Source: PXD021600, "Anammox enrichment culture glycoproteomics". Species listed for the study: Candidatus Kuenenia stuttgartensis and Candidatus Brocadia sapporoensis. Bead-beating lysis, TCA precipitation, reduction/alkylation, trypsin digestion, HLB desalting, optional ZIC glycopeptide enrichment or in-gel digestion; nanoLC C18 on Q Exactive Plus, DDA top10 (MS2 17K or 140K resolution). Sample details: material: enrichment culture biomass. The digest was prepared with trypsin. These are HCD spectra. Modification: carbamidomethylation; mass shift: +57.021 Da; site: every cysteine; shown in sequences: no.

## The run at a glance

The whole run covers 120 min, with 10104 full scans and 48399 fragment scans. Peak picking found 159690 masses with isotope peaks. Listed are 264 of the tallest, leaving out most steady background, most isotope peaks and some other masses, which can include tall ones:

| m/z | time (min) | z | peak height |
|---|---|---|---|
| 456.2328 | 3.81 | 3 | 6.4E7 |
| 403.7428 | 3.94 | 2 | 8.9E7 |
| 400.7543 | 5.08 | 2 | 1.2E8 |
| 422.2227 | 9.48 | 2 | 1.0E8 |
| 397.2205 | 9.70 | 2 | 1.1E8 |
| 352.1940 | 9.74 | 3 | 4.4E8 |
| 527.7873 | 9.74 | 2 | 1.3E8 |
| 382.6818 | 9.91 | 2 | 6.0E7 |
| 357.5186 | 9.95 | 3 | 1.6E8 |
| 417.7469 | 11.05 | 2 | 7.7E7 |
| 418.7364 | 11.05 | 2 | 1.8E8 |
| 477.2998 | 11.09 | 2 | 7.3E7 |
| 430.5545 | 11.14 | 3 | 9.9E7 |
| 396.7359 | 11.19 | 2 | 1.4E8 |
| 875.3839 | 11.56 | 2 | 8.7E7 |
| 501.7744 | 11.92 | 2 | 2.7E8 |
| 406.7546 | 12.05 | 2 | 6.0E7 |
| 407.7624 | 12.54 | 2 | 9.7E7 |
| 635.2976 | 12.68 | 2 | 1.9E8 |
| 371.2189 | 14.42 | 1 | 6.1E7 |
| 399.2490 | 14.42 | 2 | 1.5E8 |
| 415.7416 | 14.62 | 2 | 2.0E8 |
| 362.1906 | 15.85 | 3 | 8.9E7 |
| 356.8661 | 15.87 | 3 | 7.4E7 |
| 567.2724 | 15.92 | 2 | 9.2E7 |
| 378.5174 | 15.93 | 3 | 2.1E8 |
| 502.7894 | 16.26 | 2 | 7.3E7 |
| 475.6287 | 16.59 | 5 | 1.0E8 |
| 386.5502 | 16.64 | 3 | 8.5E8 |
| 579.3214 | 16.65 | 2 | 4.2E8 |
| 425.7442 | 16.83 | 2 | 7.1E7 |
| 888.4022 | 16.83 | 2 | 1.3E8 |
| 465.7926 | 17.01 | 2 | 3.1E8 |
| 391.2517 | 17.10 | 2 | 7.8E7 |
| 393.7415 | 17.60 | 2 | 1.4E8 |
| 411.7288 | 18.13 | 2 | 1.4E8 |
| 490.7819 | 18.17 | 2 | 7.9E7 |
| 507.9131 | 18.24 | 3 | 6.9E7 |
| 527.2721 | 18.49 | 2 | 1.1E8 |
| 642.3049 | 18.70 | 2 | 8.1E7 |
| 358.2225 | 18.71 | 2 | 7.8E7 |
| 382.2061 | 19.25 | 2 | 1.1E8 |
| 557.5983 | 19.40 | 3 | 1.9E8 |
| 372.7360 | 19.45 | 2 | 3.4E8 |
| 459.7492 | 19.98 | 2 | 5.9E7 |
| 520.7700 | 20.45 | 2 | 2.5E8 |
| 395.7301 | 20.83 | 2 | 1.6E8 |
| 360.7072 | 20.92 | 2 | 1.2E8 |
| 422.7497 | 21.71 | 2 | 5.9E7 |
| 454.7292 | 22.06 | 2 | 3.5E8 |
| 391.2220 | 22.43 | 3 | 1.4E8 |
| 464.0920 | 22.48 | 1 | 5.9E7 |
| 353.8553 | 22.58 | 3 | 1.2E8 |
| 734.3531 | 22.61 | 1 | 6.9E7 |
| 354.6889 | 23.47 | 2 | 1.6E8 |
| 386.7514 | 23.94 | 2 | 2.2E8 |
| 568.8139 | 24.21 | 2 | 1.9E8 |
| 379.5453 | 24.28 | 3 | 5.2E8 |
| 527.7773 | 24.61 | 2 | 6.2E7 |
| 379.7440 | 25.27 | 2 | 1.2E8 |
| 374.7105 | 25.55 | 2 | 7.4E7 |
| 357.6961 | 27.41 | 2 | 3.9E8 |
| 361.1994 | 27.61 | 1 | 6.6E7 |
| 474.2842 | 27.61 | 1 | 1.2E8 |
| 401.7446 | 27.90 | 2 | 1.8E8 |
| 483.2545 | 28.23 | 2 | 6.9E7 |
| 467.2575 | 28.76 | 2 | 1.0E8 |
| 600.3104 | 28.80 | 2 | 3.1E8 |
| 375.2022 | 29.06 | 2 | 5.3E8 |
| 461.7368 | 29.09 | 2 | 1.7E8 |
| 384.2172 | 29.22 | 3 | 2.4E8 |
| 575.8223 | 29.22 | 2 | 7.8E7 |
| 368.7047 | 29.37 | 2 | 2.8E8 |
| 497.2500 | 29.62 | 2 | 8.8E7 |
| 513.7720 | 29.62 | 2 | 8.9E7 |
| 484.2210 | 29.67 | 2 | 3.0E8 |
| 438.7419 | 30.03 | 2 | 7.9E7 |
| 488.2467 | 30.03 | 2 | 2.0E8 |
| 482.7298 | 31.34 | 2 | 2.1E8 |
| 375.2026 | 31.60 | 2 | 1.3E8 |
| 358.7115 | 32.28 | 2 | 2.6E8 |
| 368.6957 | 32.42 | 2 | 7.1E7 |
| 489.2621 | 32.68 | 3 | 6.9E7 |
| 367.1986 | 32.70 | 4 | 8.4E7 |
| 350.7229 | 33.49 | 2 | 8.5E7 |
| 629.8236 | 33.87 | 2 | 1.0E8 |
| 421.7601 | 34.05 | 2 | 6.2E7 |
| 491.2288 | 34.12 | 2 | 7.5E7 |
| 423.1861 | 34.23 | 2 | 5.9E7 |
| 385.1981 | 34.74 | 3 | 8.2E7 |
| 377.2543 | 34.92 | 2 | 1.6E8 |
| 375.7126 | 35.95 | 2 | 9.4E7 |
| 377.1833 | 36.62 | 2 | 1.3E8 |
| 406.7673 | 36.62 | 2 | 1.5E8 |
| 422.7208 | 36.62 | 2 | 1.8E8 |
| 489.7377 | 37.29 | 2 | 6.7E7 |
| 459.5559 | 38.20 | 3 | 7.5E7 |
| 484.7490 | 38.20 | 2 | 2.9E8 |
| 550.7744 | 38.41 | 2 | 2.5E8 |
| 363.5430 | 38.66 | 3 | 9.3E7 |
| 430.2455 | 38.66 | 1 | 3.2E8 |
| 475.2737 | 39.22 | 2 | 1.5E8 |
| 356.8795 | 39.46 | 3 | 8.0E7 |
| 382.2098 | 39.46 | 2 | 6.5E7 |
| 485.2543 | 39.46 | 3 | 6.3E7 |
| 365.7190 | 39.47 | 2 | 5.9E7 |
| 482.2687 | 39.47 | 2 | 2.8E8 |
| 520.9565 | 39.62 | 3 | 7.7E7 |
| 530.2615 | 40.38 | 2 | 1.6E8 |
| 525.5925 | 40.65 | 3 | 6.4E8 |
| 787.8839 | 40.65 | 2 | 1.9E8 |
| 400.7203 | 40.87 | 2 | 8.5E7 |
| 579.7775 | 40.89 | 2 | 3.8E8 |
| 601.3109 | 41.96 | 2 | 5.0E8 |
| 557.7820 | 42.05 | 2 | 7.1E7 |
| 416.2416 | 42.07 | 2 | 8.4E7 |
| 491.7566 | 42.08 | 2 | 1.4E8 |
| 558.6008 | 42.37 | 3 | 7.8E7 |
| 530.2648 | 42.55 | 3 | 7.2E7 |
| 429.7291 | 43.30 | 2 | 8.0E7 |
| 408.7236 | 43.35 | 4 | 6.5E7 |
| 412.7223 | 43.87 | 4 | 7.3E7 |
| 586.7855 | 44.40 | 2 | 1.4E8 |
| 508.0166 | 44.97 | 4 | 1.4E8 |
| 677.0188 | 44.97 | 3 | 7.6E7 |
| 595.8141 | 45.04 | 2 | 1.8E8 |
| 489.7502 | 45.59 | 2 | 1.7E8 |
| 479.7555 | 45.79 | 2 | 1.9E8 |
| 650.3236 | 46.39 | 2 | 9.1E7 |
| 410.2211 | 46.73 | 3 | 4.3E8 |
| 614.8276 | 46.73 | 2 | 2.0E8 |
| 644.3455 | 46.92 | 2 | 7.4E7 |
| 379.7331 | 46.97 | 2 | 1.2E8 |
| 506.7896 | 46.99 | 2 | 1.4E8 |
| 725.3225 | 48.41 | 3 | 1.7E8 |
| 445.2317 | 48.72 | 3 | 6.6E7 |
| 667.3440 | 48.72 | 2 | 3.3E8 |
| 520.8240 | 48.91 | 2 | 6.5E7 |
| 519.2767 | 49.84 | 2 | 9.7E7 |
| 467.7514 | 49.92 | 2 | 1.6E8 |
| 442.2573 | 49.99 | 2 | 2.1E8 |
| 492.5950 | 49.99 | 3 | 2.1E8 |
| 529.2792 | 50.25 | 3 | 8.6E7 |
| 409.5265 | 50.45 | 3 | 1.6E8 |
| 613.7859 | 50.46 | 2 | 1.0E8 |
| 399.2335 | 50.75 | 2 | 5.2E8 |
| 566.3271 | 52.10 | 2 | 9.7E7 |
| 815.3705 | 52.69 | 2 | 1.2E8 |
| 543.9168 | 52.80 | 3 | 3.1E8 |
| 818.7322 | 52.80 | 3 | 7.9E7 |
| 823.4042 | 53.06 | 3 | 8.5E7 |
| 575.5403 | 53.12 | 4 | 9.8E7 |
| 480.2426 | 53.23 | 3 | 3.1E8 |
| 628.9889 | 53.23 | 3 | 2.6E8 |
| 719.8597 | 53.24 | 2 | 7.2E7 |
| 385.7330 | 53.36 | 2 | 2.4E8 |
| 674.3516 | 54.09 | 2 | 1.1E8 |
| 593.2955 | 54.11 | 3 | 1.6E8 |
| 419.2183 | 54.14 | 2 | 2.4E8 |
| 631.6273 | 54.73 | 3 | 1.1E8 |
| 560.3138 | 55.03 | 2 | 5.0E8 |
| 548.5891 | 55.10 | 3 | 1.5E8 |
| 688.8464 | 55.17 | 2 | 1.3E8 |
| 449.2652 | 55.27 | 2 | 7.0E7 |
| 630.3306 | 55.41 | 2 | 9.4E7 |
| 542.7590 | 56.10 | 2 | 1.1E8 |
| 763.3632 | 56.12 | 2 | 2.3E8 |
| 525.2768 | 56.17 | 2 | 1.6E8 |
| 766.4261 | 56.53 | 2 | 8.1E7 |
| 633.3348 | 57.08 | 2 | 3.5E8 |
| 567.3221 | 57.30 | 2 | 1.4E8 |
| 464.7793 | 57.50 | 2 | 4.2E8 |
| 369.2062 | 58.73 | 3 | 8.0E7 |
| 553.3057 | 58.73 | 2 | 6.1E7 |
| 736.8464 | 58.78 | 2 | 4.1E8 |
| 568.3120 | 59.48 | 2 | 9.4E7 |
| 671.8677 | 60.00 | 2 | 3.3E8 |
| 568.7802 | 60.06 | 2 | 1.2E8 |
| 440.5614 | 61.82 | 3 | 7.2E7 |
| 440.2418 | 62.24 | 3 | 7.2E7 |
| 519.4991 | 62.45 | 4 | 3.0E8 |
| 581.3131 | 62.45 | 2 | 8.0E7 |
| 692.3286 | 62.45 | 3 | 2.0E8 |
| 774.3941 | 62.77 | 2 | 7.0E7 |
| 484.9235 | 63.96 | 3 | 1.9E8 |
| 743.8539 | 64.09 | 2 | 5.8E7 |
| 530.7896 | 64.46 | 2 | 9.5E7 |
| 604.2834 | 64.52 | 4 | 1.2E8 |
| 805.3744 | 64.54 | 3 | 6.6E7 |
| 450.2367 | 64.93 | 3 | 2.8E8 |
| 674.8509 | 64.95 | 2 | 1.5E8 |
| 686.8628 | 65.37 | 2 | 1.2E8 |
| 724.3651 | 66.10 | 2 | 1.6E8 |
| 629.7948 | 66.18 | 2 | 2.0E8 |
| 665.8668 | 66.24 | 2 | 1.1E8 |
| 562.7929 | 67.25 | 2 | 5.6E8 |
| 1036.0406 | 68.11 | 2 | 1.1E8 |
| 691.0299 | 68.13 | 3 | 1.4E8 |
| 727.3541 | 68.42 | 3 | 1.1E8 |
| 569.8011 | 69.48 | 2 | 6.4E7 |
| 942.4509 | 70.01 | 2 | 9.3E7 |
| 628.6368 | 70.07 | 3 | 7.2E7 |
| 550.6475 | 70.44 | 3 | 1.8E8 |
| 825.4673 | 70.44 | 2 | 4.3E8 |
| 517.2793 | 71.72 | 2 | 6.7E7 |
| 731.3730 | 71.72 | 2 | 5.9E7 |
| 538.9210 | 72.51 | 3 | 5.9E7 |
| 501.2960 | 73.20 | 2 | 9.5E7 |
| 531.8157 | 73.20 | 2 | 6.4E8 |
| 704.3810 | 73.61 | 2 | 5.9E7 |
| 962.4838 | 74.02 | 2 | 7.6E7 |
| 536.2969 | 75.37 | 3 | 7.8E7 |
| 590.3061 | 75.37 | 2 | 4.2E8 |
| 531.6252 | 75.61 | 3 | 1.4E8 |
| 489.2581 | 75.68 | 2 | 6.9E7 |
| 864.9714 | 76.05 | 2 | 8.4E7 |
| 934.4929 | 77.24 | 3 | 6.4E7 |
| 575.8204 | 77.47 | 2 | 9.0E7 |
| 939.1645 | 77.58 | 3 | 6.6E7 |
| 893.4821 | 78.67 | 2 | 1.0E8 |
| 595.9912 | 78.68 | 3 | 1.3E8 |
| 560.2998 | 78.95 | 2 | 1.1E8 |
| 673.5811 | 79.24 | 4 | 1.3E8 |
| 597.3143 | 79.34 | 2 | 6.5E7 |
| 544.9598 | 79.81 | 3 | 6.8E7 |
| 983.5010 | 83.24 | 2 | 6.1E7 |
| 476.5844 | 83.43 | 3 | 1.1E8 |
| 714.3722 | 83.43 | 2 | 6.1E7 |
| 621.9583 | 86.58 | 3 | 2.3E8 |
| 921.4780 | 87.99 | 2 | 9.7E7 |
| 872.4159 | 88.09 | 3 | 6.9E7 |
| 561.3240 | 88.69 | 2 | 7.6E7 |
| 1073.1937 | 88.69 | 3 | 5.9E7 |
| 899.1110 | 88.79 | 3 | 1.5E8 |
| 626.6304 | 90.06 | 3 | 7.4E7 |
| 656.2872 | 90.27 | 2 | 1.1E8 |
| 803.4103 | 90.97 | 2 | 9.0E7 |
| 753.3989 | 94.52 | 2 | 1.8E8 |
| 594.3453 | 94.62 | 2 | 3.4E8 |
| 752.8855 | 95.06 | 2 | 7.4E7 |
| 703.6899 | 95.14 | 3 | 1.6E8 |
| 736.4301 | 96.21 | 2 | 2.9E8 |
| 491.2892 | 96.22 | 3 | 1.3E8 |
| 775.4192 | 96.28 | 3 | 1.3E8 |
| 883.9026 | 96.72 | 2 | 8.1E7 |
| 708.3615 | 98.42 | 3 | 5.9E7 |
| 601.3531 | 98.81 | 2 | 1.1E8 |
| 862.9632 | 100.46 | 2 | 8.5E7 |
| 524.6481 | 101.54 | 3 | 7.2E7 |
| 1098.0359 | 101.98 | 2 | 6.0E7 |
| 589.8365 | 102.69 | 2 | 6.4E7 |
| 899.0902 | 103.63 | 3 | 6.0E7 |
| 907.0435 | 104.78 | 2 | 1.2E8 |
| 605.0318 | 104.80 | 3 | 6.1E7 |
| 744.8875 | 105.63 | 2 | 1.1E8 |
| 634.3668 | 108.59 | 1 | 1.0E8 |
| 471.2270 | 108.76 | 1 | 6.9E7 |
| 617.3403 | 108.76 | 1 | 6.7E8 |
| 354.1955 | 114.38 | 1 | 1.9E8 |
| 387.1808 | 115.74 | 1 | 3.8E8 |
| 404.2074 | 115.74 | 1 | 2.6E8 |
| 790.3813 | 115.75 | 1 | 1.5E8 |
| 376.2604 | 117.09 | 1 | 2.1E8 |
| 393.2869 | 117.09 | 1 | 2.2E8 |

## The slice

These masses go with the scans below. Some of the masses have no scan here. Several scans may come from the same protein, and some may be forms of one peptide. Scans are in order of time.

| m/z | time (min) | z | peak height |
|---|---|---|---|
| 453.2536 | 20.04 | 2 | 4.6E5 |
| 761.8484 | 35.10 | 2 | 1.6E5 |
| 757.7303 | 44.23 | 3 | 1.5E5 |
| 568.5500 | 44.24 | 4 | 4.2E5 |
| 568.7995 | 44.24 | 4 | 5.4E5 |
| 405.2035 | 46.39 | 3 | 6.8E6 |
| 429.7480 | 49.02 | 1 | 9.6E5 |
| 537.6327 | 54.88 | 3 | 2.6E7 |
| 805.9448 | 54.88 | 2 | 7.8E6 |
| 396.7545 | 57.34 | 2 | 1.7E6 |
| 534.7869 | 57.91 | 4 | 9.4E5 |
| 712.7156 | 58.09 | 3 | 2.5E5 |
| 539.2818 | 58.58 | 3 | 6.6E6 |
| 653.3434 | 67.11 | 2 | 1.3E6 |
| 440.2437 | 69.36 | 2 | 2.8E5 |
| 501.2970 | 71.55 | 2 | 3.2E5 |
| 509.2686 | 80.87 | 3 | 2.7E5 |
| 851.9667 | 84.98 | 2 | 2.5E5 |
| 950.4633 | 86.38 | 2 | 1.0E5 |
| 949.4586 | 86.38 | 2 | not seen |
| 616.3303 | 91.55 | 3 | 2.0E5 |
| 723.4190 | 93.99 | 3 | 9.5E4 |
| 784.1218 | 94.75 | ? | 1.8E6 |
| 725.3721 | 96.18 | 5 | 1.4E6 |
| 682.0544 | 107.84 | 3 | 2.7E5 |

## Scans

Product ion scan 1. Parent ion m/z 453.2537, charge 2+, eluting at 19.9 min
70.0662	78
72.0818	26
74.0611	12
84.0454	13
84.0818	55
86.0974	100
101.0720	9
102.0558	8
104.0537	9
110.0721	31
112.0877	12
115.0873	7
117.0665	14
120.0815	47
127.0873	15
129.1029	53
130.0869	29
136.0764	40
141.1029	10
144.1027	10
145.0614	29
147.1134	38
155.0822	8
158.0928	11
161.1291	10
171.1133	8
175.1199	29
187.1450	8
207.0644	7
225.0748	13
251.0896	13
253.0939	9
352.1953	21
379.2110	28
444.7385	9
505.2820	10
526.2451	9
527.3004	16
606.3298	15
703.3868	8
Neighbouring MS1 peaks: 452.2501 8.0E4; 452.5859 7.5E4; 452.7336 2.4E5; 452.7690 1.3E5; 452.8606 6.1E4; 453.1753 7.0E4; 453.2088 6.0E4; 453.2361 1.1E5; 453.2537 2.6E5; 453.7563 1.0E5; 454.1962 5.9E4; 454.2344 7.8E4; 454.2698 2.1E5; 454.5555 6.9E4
Ion assignments: 175.1199 is y1; 158.0928 is y1-NH3; 444.7385 is precursor-NH3++; 72.0818 is V immonium; 84.0454 is E-H2O immonium; 84.0818 is K-NH3 immonium; 102.0558 is E immonium; 104.0537 is M immonium; 112.0877 is R-NH3 immonium
Ranking:
1) RVKAM[Oxidation]ER 25%
2) TTADGLSIK 10%
3) another sequence or form 65%
From: Peptidase (BIY37_04755, A0A1V6M141, Candidatus Brocadia), if the peptide is right

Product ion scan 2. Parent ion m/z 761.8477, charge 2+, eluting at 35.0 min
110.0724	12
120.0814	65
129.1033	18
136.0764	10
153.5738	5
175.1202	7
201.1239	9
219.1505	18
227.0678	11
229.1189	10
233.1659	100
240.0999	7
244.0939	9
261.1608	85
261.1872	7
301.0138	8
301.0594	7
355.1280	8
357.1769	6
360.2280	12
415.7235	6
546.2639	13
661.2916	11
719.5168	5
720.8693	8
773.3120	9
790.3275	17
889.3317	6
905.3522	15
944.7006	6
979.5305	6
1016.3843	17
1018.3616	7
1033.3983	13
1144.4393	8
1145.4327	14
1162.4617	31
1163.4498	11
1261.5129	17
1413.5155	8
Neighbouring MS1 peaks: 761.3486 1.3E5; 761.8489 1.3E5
Ion assignments: 546.2639 is y4; 661.2916 is y5; 790.3275 is y6; 905.3522 is y7; 1033.3983 is y8; 1162.4617 is y9; 1261.5129 is y10; 261.1608 is b2; 360.2280 is b3; 244.0939 is y2-H2O; 773.3120 is y6-NH3; 1016.3843 is y8-NH3; 1144.4393 is y9-H2O; 1145.4327 is y9-NH3; 233.1659 is a2; 201.1239 is int(VE-CO); 229.1189 is int(VE); 357.1769 is int(VEQ); 120.0814 is F immonium
Ranking:
1) IFVEQDEDRQEN with an M+1 precursor 99%
From: Uncharacterized protein (KsCSTR_25420, A0A2C9CLG6, Kuenenia stuttgartiensis)

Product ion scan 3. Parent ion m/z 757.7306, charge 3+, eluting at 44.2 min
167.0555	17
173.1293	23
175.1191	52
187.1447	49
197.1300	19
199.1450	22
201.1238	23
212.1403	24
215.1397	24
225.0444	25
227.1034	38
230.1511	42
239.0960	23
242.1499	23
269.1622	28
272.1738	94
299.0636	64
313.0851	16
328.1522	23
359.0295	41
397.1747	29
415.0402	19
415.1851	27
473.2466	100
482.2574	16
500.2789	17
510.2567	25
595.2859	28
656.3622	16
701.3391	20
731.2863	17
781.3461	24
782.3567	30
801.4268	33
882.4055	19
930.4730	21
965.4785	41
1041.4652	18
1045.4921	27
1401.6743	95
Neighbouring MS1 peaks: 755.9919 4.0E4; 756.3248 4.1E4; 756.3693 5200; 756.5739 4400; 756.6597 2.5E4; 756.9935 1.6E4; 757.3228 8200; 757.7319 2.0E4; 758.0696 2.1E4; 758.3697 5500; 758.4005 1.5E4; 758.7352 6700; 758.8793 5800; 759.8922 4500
Ion assignments: 175.1191 is y1; 473.2466 is y4; 801.4268 is y7; 930.4730 is y8; 1045.4921 is y9; 1401.6743 is y12; 701.3391 is y12++; 215.1397 is b2; 197.1300 is b2-H2O; 187.1447 is a2; 328.1522 is int(PET); 415.1851 is int(PETS)
Ranking:
1) ITKPETSIPMKDESQIPNSR 90%
From: Protein GrpE (grpE, Q1Q022, Kuenenia stuttgartiensis)

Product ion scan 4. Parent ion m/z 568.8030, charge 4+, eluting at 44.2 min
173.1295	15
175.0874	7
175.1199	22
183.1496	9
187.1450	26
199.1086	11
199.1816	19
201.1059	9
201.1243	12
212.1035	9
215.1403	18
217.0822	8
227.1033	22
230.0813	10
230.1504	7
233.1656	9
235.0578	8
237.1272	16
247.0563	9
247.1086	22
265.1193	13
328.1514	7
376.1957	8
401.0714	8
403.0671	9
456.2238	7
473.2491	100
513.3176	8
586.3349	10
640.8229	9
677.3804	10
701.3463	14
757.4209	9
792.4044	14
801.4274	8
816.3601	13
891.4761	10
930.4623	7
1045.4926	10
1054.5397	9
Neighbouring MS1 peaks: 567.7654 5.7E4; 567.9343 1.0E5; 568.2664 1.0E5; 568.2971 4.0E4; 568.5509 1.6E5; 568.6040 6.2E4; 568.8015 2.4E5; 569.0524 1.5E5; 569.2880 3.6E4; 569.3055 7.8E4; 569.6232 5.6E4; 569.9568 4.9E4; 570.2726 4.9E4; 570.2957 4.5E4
Ion assignments: 175.1199 is y1; 376.1957 is y3; 473.2491 is y4; 237.1272 is y4++; 586.3349 is y5; 801.4274 is y7; 930.4623 is y8; 1045.4926 is y9; 701.3463 is y12++; 215.1403 is b2; 757.4209 is b7; 456.2238 is y4-NH3; 792.4044 is y14-H2O++; 187.1450 is a2; 173.1295 is int(SI-CO); 199.1086 is int(PE-CO); 201.1243 is int(SI); 212.1035 is int(PN); 217.0822 is int(ES); 227.1033 is int(PE); 230.1504 is int(TK); 328.1514 is int(PET)
Ranking:
1) ITKPETSIPMKDESQIPNSR with an M+1 precursor 99%
From: Protein GrpE (grpE, Q1Q022, Kuenenia stuttgartiensis)

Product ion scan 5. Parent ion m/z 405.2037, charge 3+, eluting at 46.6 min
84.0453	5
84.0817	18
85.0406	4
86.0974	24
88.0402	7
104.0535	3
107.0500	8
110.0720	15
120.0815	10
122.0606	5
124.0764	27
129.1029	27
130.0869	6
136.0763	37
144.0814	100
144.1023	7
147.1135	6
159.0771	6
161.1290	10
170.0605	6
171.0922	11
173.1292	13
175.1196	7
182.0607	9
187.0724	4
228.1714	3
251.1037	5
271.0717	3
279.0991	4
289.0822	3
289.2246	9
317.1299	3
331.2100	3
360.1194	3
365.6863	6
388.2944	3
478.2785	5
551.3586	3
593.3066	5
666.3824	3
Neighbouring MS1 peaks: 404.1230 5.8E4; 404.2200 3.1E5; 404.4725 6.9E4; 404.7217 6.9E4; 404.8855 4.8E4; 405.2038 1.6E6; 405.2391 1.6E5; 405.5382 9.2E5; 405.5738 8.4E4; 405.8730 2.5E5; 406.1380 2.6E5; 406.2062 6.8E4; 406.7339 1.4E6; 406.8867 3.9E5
Ion assignments: 175.1196 is y1; 593.3066 is y4; 171.0922 is b3-H2O++; 84.0453 is E-H2O immonium; 84.0817 is K-NH3 immonium; 88.0402 is D immonium; 104.0535 is M immonium; 120.0815 is F immonium
Ranking:
1) KTEMERDFR with an M+2 precursor 30%
2) TVHAQNDFPGK 5%
3) another sequence or form 65%
From: Protein GrpE (grpE, Q1Q022, Kuenenia stuttgartiensis), if the peptide is right

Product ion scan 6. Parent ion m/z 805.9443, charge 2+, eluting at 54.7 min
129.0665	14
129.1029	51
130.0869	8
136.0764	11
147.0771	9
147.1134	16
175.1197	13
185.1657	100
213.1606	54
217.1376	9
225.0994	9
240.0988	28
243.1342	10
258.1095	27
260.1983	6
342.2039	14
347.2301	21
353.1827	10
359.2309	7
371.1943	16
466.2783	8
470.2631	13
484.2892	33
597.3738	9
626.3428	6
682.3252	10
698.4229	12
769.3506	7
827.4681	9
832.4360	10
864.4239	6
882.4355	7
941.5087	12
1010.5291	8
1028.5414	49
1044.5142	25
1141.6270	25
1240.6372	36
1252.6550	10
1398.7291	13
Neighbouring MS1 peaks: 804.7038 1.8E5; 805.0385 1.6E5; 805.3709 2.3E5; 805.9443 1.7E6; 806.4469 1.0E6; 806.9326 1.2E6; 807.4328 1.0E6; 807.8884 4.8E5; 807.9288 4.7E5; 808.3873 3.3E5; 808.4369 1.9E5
Ion assignments: 147.1134 is y1; 260.1983 is y2; 347.2301 is y3; 484.2892 is y4; 597.3738 is y5; 698.4229 is y6; 827.4681 is y7; 941.5087 is y8; 1028.5414 is y9; 1141.6270 is y10; 1398.7291 is y12; 213.1606 is b2; 342.2039 is b3; 470.2631 is b4; 129.1029 is y1-H2O; 130.0869 is y1-NH3; 466.2783 is y4-H2O; 1010.5291 is y9-H2O; 1252.6550 is y11-NH3; 626.3428 is y11-H2O++; 185.1657 is a2; 225.0994 is int(HS); 240.0988 is int(EQ-H2O); 243.1342 is int(IE); 258.1095 is int(EQ); 353.1827 is int(IEQ-H2O); 371.1943 is int(IEQ)
Ranking:
1) VIEQLSNETLHSLK 99%
From: DNA-directed RNA polymerase III 31 kDa polypeptide (KsCSTR_24140, Q1Q3U9, Kuenenia stuttgartiensis)

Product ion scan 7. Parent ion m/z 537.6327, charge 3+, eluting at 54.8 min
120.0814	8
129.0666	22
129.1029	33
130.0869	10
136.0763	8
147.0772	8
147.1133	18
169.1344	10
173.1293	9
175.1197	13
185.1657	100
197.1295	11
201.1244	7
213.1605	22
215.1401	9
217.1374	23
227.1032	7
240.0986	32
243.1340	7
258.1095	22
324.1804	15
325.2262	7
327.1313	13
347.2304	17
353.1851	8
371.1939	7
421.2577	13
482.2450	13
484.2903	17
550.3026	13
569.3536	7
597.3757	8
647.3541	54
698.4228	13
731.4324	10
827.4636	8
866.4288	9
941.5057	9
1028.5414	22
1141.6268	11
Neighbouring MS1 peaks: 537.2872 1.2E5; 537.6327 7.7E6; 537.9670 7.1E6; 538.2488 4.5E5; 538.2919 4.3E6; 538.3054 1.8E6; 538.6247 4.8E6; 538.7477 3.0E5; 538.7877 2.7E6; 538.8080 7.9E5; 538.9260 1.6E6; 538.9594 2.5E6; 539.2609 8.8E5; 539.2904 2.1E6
The same neutral mass as scan 6, in a different charge state and at about the same time. Recurring here: that scan's y3, y4, y5, y6, y7, y8, y9 and y10.
Ion assignments: 147.1133 is y1; 347.2304 is y3; 484.2903 is y4; 597.3757 is y5; 698.4228 is y6; 827.4636 is y7; 941.5057 is y8; 1028.5414 is y9; 1141.6268 is y10; 213.1605 is b2; 129.1029 is y1-H2O; 130.0869 is y1-NH3; 185.1657 is a2; 353.1851 is int(IEQ-H2O); 371.1939 is int(IEQ)
Ranking:
1) VIEQLSNETLHSLK 99%
From: DNA-directed RNA polymerase III 31 kDa polypeptide (KsCSTR_24140, Q1Q3U9, Kuenenia stuttgartiensis)

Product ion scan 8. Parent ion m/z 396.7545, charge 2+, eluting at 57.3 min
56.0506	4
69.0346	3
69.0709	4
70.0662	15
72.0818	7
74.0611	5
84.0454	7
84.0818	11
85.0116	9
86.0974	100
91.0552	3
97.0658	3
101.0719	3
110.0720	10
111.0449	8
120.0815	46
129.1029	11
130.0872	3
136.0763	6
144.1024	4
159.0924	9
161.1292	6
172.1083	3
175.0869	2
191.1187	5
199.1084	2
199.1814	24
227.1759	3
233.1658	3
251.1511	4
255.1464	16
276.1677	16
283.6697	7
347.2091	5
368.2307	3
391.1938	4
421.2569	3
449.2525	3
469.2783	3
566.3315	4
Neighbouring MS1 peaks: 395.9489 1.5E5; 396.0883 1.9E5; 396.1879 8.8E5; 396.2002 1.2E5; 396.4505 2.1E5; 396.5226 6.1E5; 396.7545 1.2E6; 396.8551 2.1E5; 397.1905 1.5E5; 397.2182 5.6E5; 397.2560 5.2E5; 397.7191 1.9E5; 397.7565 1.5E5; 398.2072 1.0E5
Ion assignments: 255.1464 is y2; 368.2307 is y3; 469.2783 is y4; 566.3315 is y5; 283.6697 is y5++; 227.1759 is b2; 199.1814 is a2; 199.1084 is int(PT); 251.1511 is int(LH); 449.2525 is int(PTLH); 70.0662 is P immonium; 72.0818 is V immonium; 74.0611 is T immonium; 86.0974 is L/I immonium; 110.0720 is H immonium
Ranking:
1) LIPTLHV 90%
From: Adenylosuccinate lyase (PurB, Q1PZK6, Kuenenia stuttgartiensis)

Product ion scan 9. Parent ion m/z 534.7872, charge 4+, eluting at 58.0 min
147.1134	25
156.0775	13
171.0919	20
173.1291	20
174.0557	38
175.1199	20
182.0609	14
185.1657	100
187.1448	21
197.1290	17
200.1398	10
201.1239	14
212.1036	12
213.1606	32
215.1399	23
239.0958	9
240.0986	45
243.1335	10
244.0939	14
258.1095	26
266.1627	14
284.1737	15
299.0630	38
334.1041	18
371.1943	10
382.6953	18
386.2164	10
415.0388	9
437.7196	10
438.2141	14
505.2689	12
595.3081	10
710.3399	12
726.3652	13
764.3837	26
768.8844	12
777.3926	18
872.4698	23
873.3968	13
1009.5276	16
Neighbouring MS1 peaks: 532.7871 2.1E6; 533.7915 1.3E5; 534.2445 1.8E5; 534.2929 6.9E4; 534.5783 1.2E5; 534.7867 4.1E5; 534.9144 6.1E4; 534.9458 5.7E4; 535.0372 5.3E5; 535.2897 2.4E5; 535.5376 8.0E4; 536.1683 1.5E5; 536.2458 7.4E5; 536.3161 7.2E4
Compared with scan 7, the neutral mass is about 525.24 Da heavier. Shared peaks include that scan's b2 and y1. Shifted by that mass: scan 7's y3 to 872.4698 (y7 here), y4 to 1009.5276 (y8 here).
Ion assignments: 147.1134 is y1; 284.1737 is y2; 872.4698 is y7; 1009.5276 is y8; 505.2689 is y8++; 777.3926 is y13++; 213.1606 is b2; 266.1627 is y2-H2O; 768.8844 is y13-NH3++; 185.1657 is a2; 371.1943 is int(IEQ)
Ranking:
1) VIEQLSNETLHSLKEMHK 90%
From: DNA-directed RNA polymerase III 31 kDa polypeptide (KsCSTR_24140, Q1Q3U9, Kuenenia stuttgartiensis)

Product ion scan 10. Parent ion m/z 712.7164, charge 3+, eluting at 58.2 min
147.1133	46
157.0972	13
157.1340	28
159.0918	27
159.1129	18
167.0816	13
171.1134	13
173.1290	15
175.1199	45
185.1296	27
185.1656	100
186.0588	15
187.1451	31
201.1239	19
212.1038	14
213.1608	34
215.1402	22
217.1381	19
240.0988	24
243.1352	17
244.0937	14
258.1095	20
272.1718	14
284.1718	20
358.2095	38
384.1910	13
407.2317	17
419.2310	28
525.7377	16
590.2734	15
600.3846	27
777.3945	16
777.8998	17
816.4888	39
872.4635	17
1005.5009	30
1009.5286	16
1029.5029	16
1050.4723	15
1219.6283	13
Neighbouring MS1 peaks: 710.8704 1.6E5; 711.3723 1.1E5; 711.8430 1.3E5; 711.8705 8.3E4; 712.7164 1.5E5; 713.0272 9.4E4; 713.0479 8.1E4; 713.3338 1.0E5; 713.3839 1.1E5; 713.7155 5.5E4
The same neutral mass as scan 9, in a different charge state and at about the same time. Recurring here: scan 9's b2, y1, y2, y7, y8 and y13++.
Ion assignments: 147.1133 is y1; 284.1718 is y2; 872.4635 is y7; 1009.5286 is y8; 777.3945 is y13++; 213.1608 is b2; 185.1656 is a2; 777.8998 is y13++ 13C
Ranking:
1) VIEQLSNETLHSLKEMHK 90%
From: DNA-directed RNA polymerase III 31 kDa polypeptide (KsCSTR_24140, Q1Q3U9, Kuenenia stuttgartiensis)

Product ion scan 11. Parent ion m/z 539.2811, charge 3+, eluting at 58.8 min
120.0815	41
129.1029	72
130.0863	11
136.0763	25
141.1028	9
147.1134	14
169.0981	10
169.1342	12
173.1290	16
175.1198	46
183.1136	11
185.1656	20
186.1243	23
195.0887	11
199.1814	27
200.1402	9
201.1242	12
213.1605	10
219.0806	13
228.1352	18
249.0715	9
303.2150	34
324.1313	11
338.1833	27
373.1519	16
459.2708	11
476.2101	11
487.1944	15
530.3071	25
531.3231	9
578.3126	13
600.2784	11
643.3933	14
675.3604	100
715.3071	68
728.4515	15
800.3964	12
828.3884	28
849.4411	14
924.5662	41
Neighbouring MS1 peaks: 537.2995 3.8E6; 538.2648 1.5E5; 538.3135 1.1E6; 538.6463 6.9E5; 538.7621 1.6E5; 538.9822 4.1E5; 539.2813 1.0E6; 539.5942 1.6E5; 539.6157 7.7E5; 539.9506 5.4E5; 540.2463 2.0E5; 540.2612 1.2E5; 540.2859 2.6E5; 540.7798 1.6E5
Ion assignments: -
Ranking: not identified

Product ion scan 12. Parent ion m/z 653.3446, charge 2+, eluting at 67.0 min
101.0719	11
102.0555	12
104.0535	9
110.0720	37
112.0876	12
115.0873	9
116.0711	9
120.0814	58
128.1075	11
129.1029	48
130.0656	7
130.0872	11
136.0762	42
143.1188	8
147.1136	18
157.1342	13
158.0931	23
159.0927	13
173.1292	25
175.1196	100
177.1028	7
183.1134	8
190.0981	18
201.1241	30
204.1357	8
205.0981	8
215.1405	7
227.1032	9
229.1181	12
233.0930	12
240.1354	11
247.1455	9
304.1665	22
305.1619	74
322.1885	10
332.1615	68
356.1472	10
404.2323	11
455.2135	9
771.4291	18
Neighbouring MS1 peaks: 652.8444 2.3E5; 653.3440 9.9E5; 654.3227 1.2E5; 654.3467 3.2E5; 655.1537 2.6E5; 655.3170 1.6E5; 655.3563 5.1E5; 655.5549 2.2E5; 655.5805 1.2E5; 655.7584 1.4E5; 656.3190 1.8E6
Ion assignments: 147.1136 is y1; 204.1357 is y2; 771.4291 is y7; 201.1241 is b2; 129.1029 is y1-H2O; 130.0872 is y1-NH3; 183.1134 is b2-H2O; 240.1354 is b3-H2O; 173.1292 is a2; 356.1472 is int(EPE); 455.2135 is int(PEEV); 102.0555 is E immonium; 120.0814 is F immonium
Ranking:
1) VTGFEPEEVLGK with an M+1 precursor 75%
2) another sequence or form 25%
From: Putative diguanylate cyclase (KsCSTR_03120, Q1PY13, Kuenenia stuttgartiensis), if the peptide is right

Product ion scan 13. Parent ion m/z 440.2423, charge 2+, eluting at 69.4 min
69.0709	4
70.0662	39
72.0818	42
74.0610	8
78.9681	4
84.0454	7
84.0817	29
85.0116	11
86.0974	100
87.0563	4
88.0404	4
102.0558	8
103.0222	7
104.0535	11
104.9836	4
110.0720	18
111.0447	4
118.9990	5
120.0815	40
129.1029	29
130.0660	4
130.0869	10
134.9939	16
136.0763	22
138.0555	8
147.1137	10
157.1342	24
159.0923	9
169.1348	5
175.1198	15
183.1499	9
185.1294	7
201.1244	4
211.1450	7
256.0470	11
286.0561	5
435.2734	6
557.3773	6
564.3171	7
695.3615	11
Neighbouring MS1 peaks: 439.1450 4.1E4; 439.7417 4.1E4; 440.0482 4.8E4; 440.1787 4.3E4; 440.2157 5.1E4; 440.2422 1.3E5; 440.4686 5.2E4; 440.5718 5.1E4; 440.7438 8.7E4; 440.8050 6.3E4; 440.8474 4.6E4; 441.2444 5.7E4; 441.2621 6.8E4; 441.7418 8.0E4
Ion assignments: 175.1198 is y1; 435.2734 is y3; 564.3171 is y4; 695.3615 is y5; 185.1294 is b2; 157.1342 is a2; 84.0454 is E-H2O immonium; 86.0974 is L/I immonium; 102.0558 is E immonium; 104.0535 is M immonium; 120.0815 is F immonium
Ranking:
1) ALMELFR 95%
From: Methyltransferase type 11 domain-containing protein (KsCSTR_34600, A0A6G7GU90, Kuenenia stuttgartiensis)

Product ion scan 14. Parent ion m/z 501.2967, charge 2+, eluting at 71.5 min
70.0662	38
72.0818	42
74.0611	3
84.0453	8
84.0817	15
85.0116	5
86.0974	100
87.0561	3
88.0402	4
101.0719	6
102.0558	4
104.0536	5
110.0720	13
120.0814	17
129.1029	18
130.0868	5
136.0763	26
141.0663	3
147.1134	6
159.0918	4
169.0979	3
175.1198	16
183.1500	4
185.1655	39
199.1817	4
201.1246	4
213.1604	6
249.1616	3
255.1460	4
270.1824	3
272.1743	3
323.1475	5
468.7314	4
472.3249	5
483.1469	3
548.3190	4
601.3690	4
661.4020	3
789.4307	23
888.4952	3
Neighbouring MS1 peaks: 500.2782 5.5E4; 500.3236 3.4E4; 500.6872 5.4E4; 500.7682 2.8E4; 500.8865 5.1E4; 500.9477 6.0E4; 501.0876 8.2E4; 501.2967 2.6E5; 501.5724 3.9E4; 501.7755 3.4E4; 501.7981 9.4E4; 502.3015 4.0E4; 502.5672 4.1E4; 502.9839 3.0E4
Ion assignments: 175.1198 is y1; 472.3249 is y4; 601.3690 is y5; 789.4307 is y7; 888.4952 is y8; 213.1604 is b2; 270.1824 is b3; 185.1655 is a2; 72.0818 is V immonium; 84.0453 is E-H2O immonium; 86.0974 is L/I immonium; 102.0558 is E immonium; 104.0536 is M immonium
Ranking:
1) LVGMEALLR 99%
From: Putative diguanylate cyclase (KsCSTR_03120, Q1PY13, Kuenenia stuttgartiensis)

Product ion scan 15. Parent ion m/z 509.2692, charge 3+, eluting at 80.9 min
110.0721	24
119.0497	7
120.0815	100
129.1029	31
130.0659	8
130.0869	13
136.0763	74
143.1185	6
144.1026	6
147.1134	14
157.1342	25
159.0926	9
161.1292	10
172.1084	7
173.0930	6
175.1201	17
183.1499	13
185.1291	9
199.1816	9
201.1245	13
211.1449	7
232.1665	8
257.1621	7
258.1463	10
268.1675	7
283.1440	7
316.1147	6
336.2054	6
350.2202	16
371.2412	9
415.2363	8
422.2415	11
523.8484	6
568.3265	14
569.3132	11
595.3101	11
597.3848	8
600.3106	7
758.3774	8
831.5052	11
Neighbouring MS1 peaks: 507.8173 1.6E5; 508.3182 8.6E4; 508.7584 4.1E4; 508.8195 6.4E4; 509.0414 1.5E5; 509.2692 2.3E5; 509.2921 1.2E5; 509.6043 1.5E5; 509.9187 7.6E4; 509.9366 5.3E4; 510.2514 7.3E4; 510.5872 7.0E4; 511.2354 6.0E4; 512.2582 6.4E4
Ion assignments: 147.1134 is y1; 422.2415 is y3; 569.3132 is y4; 350.2202 is b3; 568.3265 is b5; 129.1029 is y1-H2O; 130.0869 is y1-NH3; 257.1621 is y2-H2O; 258.1463 is y2-NH3; 110.0721 is H immonium; 120.0815 is F immonium; 136.0763 is Y immonium
Ranking:
1) VLHFAPEYFFQK 90%
From: Methyltransferase type 11 domain-containing protein (KsCSTR_34600, A0A6G7GU90, Kuenenia stuttgartiensis)

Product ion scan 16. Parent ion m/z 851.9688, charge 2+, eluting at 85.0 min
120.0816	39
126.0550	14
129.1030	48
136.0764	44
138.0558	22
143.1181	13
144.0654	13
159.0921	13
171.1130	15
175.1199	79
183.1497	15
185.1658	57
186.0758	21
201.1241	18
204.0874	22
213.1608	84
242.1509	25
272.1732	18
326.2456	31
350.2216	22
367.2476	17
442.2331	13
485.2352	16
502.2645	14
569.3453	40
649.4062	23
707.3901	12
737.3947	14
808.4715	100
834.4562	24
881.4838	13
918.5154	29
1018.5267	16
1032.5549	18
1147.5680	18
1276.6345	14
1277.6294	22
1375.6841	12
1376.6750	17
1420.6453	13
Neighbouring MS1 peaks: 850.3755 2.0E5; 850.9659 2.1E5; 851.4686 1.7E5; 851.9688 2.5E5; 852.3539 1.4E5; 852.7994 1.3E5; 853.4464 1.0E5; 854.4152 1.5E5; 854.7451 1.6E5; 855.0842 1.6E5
Ion assignments: 175.1199 is y1; 649.4062 is y5; 918.5154 is y8; 1032.5549 is y9; 1147.5680 is y10; 1276.6345 is y11; 1375.6841 is y12; 213.1608 is b2; 326.2456 is b3; 185.1658 is a2; 136.0764 is Y immonium; 1277.6294 is y11 13C
Ranking:
1) VLLVEDNPGDVYLVR with an M+2 precursor 99%
From: Putative diguanylate cyclase (KsCSTR_03120, Q1PY13, Kuenenia stuttgartiensis)

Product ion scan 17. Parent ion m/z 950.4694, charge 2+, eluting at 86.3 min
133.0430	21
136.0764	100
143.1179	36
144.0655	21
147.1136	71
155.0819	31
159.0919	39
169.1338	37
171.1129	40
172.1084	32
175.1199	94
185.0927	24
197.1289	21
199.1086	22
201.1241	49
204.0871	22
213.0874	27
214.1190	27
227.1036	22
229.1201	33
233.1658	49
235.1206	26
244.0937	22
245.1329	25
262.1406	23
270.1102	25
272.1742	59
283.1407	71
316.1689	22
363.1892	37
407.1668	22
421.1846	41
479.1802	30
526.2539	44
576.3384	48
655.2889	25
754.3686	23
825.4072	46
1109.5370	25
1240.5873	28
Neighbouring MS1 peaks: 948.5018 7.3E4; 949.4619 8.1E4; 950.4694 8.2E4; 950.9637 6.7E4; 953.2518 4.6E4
Ion assignments: 147.1136 is y1; 262.1406 is y2; 363.1892 is y3; 526.2539 is y4; 655.2889 is y5; 754.3686 is y6; 825.4072 is y7; 1109.5370 is y10; 1240.5873 is y11; 233.1658 is a2; 270.1102 is int(DPG); 283.1407 is int(PGQ); 136.0764 is Y immonium
Ranking:
1) LFDPGQMNAVAVEYTDK with an M+2 precursor 90%
From: Protein GrpE (grpE, Q1Q022, Kuenenia stuttgartiensis)

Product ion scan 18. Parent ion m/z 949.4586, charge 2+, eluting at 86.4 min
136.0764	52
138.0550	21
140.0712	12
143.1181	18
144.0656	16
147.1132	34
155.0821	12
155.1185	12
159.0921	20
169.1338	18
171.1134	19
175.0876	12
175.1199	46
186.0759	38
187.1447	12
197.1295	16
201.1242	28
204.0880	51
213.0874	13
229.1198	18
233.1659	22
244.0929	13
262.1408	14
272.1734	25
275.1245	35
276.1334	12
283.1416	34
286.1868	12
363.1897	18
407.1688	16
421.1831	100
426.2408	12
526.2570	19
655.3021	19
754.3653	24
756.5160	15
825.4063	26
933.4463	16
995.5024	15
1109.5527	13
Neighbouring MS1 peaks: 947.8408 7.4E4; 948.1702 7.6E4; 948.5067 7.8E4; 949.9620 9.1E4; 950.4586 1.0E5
Ion assignments: 147.1132 is y1; 262.1408 is y2; 363.1897 is y3; 526.2570 is y4; 655.3021 is y5; 754.3653 is y6; 825.4063 is y7; 995.5024 is y9; 1109.5527 is y10; 233.1659 is a2; 283.1416 is int(PGQ); 136.0764 is Y immonium
Ranking:
1) LFDPGQMNAVAVEYTDK 99%
From: Protein GrpE (grpE, Q1Q022, Kuenenia stuttgartiensis)

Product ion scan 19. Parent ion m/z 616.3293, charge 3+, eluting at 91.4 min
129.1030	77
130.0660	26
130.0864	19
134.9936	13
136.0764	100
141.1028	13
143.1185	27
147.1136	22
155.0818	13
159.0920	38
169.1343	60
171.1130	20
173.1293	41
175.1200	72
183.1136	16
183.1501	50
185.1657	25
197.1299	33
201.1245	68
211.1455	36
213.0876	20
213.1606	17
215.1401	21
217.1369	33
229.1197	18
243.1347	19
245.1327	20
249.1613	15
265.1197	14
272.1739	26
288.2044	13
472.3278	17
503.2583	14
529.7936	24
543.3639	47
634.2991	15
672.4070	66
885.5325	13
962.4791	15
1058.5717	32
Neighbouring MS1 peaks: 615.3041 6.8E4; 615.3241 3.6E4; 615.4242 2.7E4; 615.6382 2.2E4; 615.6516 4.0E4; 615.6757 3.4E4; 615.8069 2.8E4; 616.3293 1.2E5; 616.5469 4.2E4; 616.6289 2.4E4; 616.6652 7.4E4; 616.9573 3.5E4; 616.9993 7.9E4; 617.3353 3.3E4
Ion assignments: 175.1200 is y1; 288.2044 is y2; 472.3278 is y4; 543.3639 is y5; 672.4070 is y6; 197.1299 is a2
Ranking:
1) [Gln->pyro-Glu]-QIHDKDLENVEAALLR 90%
From: Uncharacterized protein (KsCSTR_25420, A0A2C9CLG6, Kuenenia stuttgartiensis)

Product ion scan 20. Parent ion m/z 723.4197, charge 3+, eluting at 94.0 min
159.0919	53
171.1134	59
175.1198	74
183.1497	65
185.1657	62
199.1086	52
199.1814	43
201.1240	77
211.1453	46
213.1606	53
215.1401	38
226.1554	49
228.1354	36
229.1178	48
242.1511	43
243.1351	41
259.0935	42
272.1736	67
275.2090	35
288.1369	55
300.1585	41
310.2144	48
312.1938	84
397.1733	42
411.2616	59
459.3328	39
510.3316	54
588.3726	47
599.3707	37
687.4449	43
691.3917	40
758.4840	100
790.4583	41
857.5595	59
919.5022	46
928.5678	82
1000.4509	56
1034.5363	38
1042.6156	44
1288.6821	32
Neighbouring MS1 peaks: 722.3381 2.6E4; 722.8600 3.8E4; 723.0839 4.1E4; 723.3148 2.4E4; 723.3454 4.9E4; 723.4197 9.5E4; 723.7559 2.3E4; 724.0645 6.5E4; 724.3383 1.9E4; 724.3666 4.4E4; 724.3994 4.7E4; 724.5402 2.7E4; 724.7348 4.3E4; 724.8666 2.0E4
Ion assignments: 275.2090 is y2; 459.3328 is y4; 588.3726 is y5; 687.4449 is y6; 758.4840 is y7; 857.5595 is y8; 199.1086 is b2; 312.1938 is b3; 411.2616 is b4; 510.3316 is b5; 171.1134 is a2; 228.1354 is int(GLG); 300.1585 is int(EVA); 310.2144 is int(PIV)
Ranking:
1) TPIVVLSGLGDEEVAVEALKK with an M+1 precursor 99%
From: Putative diguanylate cyclase (KsCSTR_03120, Q1PY13, Kuenenia stuttgartiensis)

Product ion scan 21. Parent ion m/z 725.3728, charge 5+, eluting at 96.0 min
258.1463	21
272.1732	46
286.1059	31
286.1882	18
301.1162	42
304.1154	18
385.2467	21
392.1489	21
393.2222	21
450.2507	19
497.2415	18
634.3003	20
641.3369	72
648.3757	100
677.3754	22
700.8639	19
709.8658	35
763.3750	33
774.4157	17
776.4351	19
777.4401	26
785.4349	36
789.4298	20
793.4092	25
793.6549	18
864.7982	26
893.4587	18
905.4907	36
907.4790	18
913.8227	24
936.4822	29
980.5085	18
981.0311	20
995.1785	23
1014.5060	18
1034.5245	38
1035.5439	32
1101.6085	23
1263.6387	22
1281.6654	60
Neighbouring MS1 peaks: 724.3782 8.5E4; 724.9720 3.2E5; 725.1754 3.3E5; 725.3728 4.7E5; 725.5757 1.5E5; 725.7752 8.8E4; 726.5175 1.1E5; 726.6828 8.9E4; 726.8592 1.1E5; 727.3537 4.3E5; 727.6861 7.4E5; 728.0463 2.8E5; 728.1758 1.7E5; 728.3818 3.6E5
Ion assignments: -
Ranking: no peptide assigned

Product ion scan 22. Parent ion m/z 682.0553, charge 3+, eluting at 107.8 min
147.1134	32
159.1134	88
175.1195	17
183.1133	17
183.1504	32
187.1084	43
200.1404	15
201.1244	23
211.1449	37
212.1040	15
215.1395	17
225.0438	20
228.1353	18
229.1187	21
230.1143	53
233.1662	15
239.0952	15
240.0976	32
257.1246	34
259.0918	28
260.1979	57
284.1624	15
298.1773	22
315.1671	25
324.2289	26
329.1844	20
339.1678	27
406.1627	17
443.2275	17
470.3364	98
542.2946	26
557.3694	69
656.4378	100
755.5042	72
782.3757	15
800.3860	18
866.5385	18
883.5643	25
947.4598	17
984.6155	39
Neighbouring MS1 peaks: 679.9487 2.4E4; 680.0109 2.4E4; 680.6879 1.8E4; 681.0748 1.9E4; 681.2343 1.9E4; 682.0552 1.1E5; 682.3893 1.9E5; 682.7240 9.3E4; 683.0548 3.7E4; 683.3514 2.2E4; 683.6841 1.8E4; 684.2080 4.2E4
Ion assignments: 147.1134 is y1; 260.1979 is y2; 470.3364 is y4; 557.3694 is y5; 656.4378 is y6; 755.5042 is y7; 883.5643 is y8; 984.6155 is y9; 187.1084 is b2; 315.1671 is b3; 443.2275 is b4; 542.2946 is b5; 800.3860 is b7; 947.4598 is b8; 866.5385 is y8-NH3; 782.3757 is b7-H2O; 159.1134 is a2; 183.1504 is int(PI-CO); 200.1404 is int(VQ-CO); 201.1244 is int(VE-CO); 211.1449 is int(PI); 212.1040 is int(TQ-H2O); 215.1395 is int(IT); 228.1353 is int(VQ); 229.1187 is int(VE); 230.1143 is int(TQ); 257.1246 is int(QQ); 259.0918 is int(EE); 284.1624 is int(VSP); 298.1773 is int(SPI); 324.2289 is int(PIL); 329.1844 is int(TQV); 406.1627 is int(EEF)
Ranking:
1) SVQQVEEFITQVVSPILK 99%
From: Adenylosuccinate lyase (PurB, Q1PZK6, Kuenenia stuttgartiensis)

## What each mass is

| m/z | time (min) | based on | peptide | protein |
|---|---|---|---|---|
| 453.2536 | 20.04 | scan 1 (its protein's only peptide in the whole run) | RVKAM[Oxidation]ER (only a guess) | Peptidase (A0A1V6M141), if the peptide is right (rests on one peptide) |
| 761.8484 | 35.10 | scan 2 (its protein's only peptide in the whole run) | IFVEQDEDRQEN with an M+1 precursor | Uncharacterized protein (A0A2C9CLG6) (rests on one peptide) |
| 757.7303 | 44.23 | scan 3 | ITKPETSIPMKDESQIPNSR | grpE |
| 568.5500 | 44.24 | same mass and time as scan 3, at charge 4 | ITKPETSIPMKDESQIPNSR | grpE |
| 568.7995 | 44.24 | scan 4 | ITKPETSIPMKDESQIPNSR with an M+1 precursor | grpE |
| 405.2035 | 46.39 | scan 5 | KTEMERDFR with an M+2 precursor (only a guess) | grpE, if the peptide is right |
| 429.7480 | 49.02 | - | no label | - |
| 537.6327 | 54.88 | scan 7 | VIEQLSNETLHSLK | DNA-directed RNA polymerase III 31 kDa polypeptide (Q1Q3U9) |
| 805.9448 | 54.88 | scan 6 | VIEQLSNETLHSLK | DNA-directed RNA polymerase III 31 kDa polypeptide (Q1Q3U9) |
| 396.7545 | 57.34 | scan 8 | LIPTLHV | PurB |
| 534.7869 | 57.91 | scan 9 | VIEQLSNETLHSLKEMHK | DNA-directed RNA polymerase III 31 kDa polypeptide (Q1Q3U9) |
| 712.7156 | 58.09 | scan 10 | VIEQLSNETLHSLKEMHK | DNA-directed RNA polymerase III 31 kDa polypeptide (Q1Q3U9) |
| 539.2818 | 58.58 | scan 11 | no label | - |
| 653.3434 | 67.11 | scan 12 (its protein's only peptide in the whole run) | VTGFEPEEVLGK with an M+1 precursor (uncertain) | Putative diguanylate cyclase (Q1PY13), if the peptide is right (rests on one peptide) |
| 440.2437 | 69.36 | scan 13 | ALMELFR | Methyltransferase type 11 domain-containing protein (A0A6G7GU90) |
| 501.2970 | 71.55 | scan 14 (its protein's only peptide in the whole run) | LVGMEALLR | Putative diguanylate cyclase (Q1PY13) (rests on one peptide) |
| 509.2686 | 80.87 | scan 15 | VLHFAPEYFFQK | Methyltransferase type 11 domain-containing protein (A0A6G7GU90) |
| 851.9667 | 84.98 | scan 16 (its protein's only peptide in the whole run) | VLLVEDNPGDVYLVR with an M+2 precursor | Putative diguanylate cyclase (Q1PY13) (rests on one peptide) |
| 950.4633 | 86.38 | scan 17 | LFDPGQMNAVAVEYTDK with an M+2 precursor | grpE |
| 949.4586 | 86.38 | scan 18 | LFDPGQMNAVAVEYTDK | grpE |
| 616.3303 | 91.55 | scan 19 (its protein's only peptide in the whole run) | [Gln->pyro-Glu]-QIHDKDLENVEAALLR | Uncharacterized protein (A0A2C9CLG6) (rests on one peptide) |
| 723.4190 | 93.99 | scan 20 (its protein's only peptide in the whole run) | TPIVVLSGLGDEEVAVEALKK with an M+1 precursor | Putative diguanylate cyclase (Q1PY13) (rests on one peptide) |
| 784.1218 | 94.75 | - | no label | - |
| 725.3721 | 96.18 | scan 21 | no label | - |
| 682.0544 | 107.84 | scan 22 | SVQQVEEFITQVVSPILK | PurB |

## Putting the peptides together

- Scans 2 and 19: 2 peptides of Uncharacterized protein (KsCSTR_25420, A0A2C9CLG6, Kuenenia stuttgartiensis). These scans cover residues 7-22 and 49-60 of its 60 residues.
- Scans 3, 4, 17 and 18: 2 peptides of Protein GrpE (grpE, Q1Q022, Kuenenia stuttgartiensis). These scans cover residues 39-58 and 260-276 of its 311 residues. Scan 5 may belong here too.
- Scans 6, 7, 9 and 10: 2 peptides of DNA-directed RNA polymerase III 31 kDa polypeptide (KsCSTR_24140, Q1Q3U9, Kuenenia stuttgartiensis). These scans cover residues 7-24 of its 84 residues.
- Scans 8 and 22: 2 peptides of Adenylosuccinate lyase (PurB, Q1PZK6, Kuenenia stuttgartiensis). These scans cover residues 456-473 and 483-489 of its 489 residues.
- Scans 13 and 15: 2 peptides of Methyltransferase type 11 domain-containing protein (KsCSTR_34600, A0A6G7GU90, Kuenenia stuttgartiensis). These scans cover residues 84-95 and 149-155 of its 249 residues.
- Scans 14, 16 and 20: 3 peptides of Putative diguanylate cyclase (KsCSTR_03120, Q1PY13, Kuenenia stuttgartiensis). These scans cover residues 7-21, 80-100 and 630-638 of its 857 residues. Scan 12 may belong here too.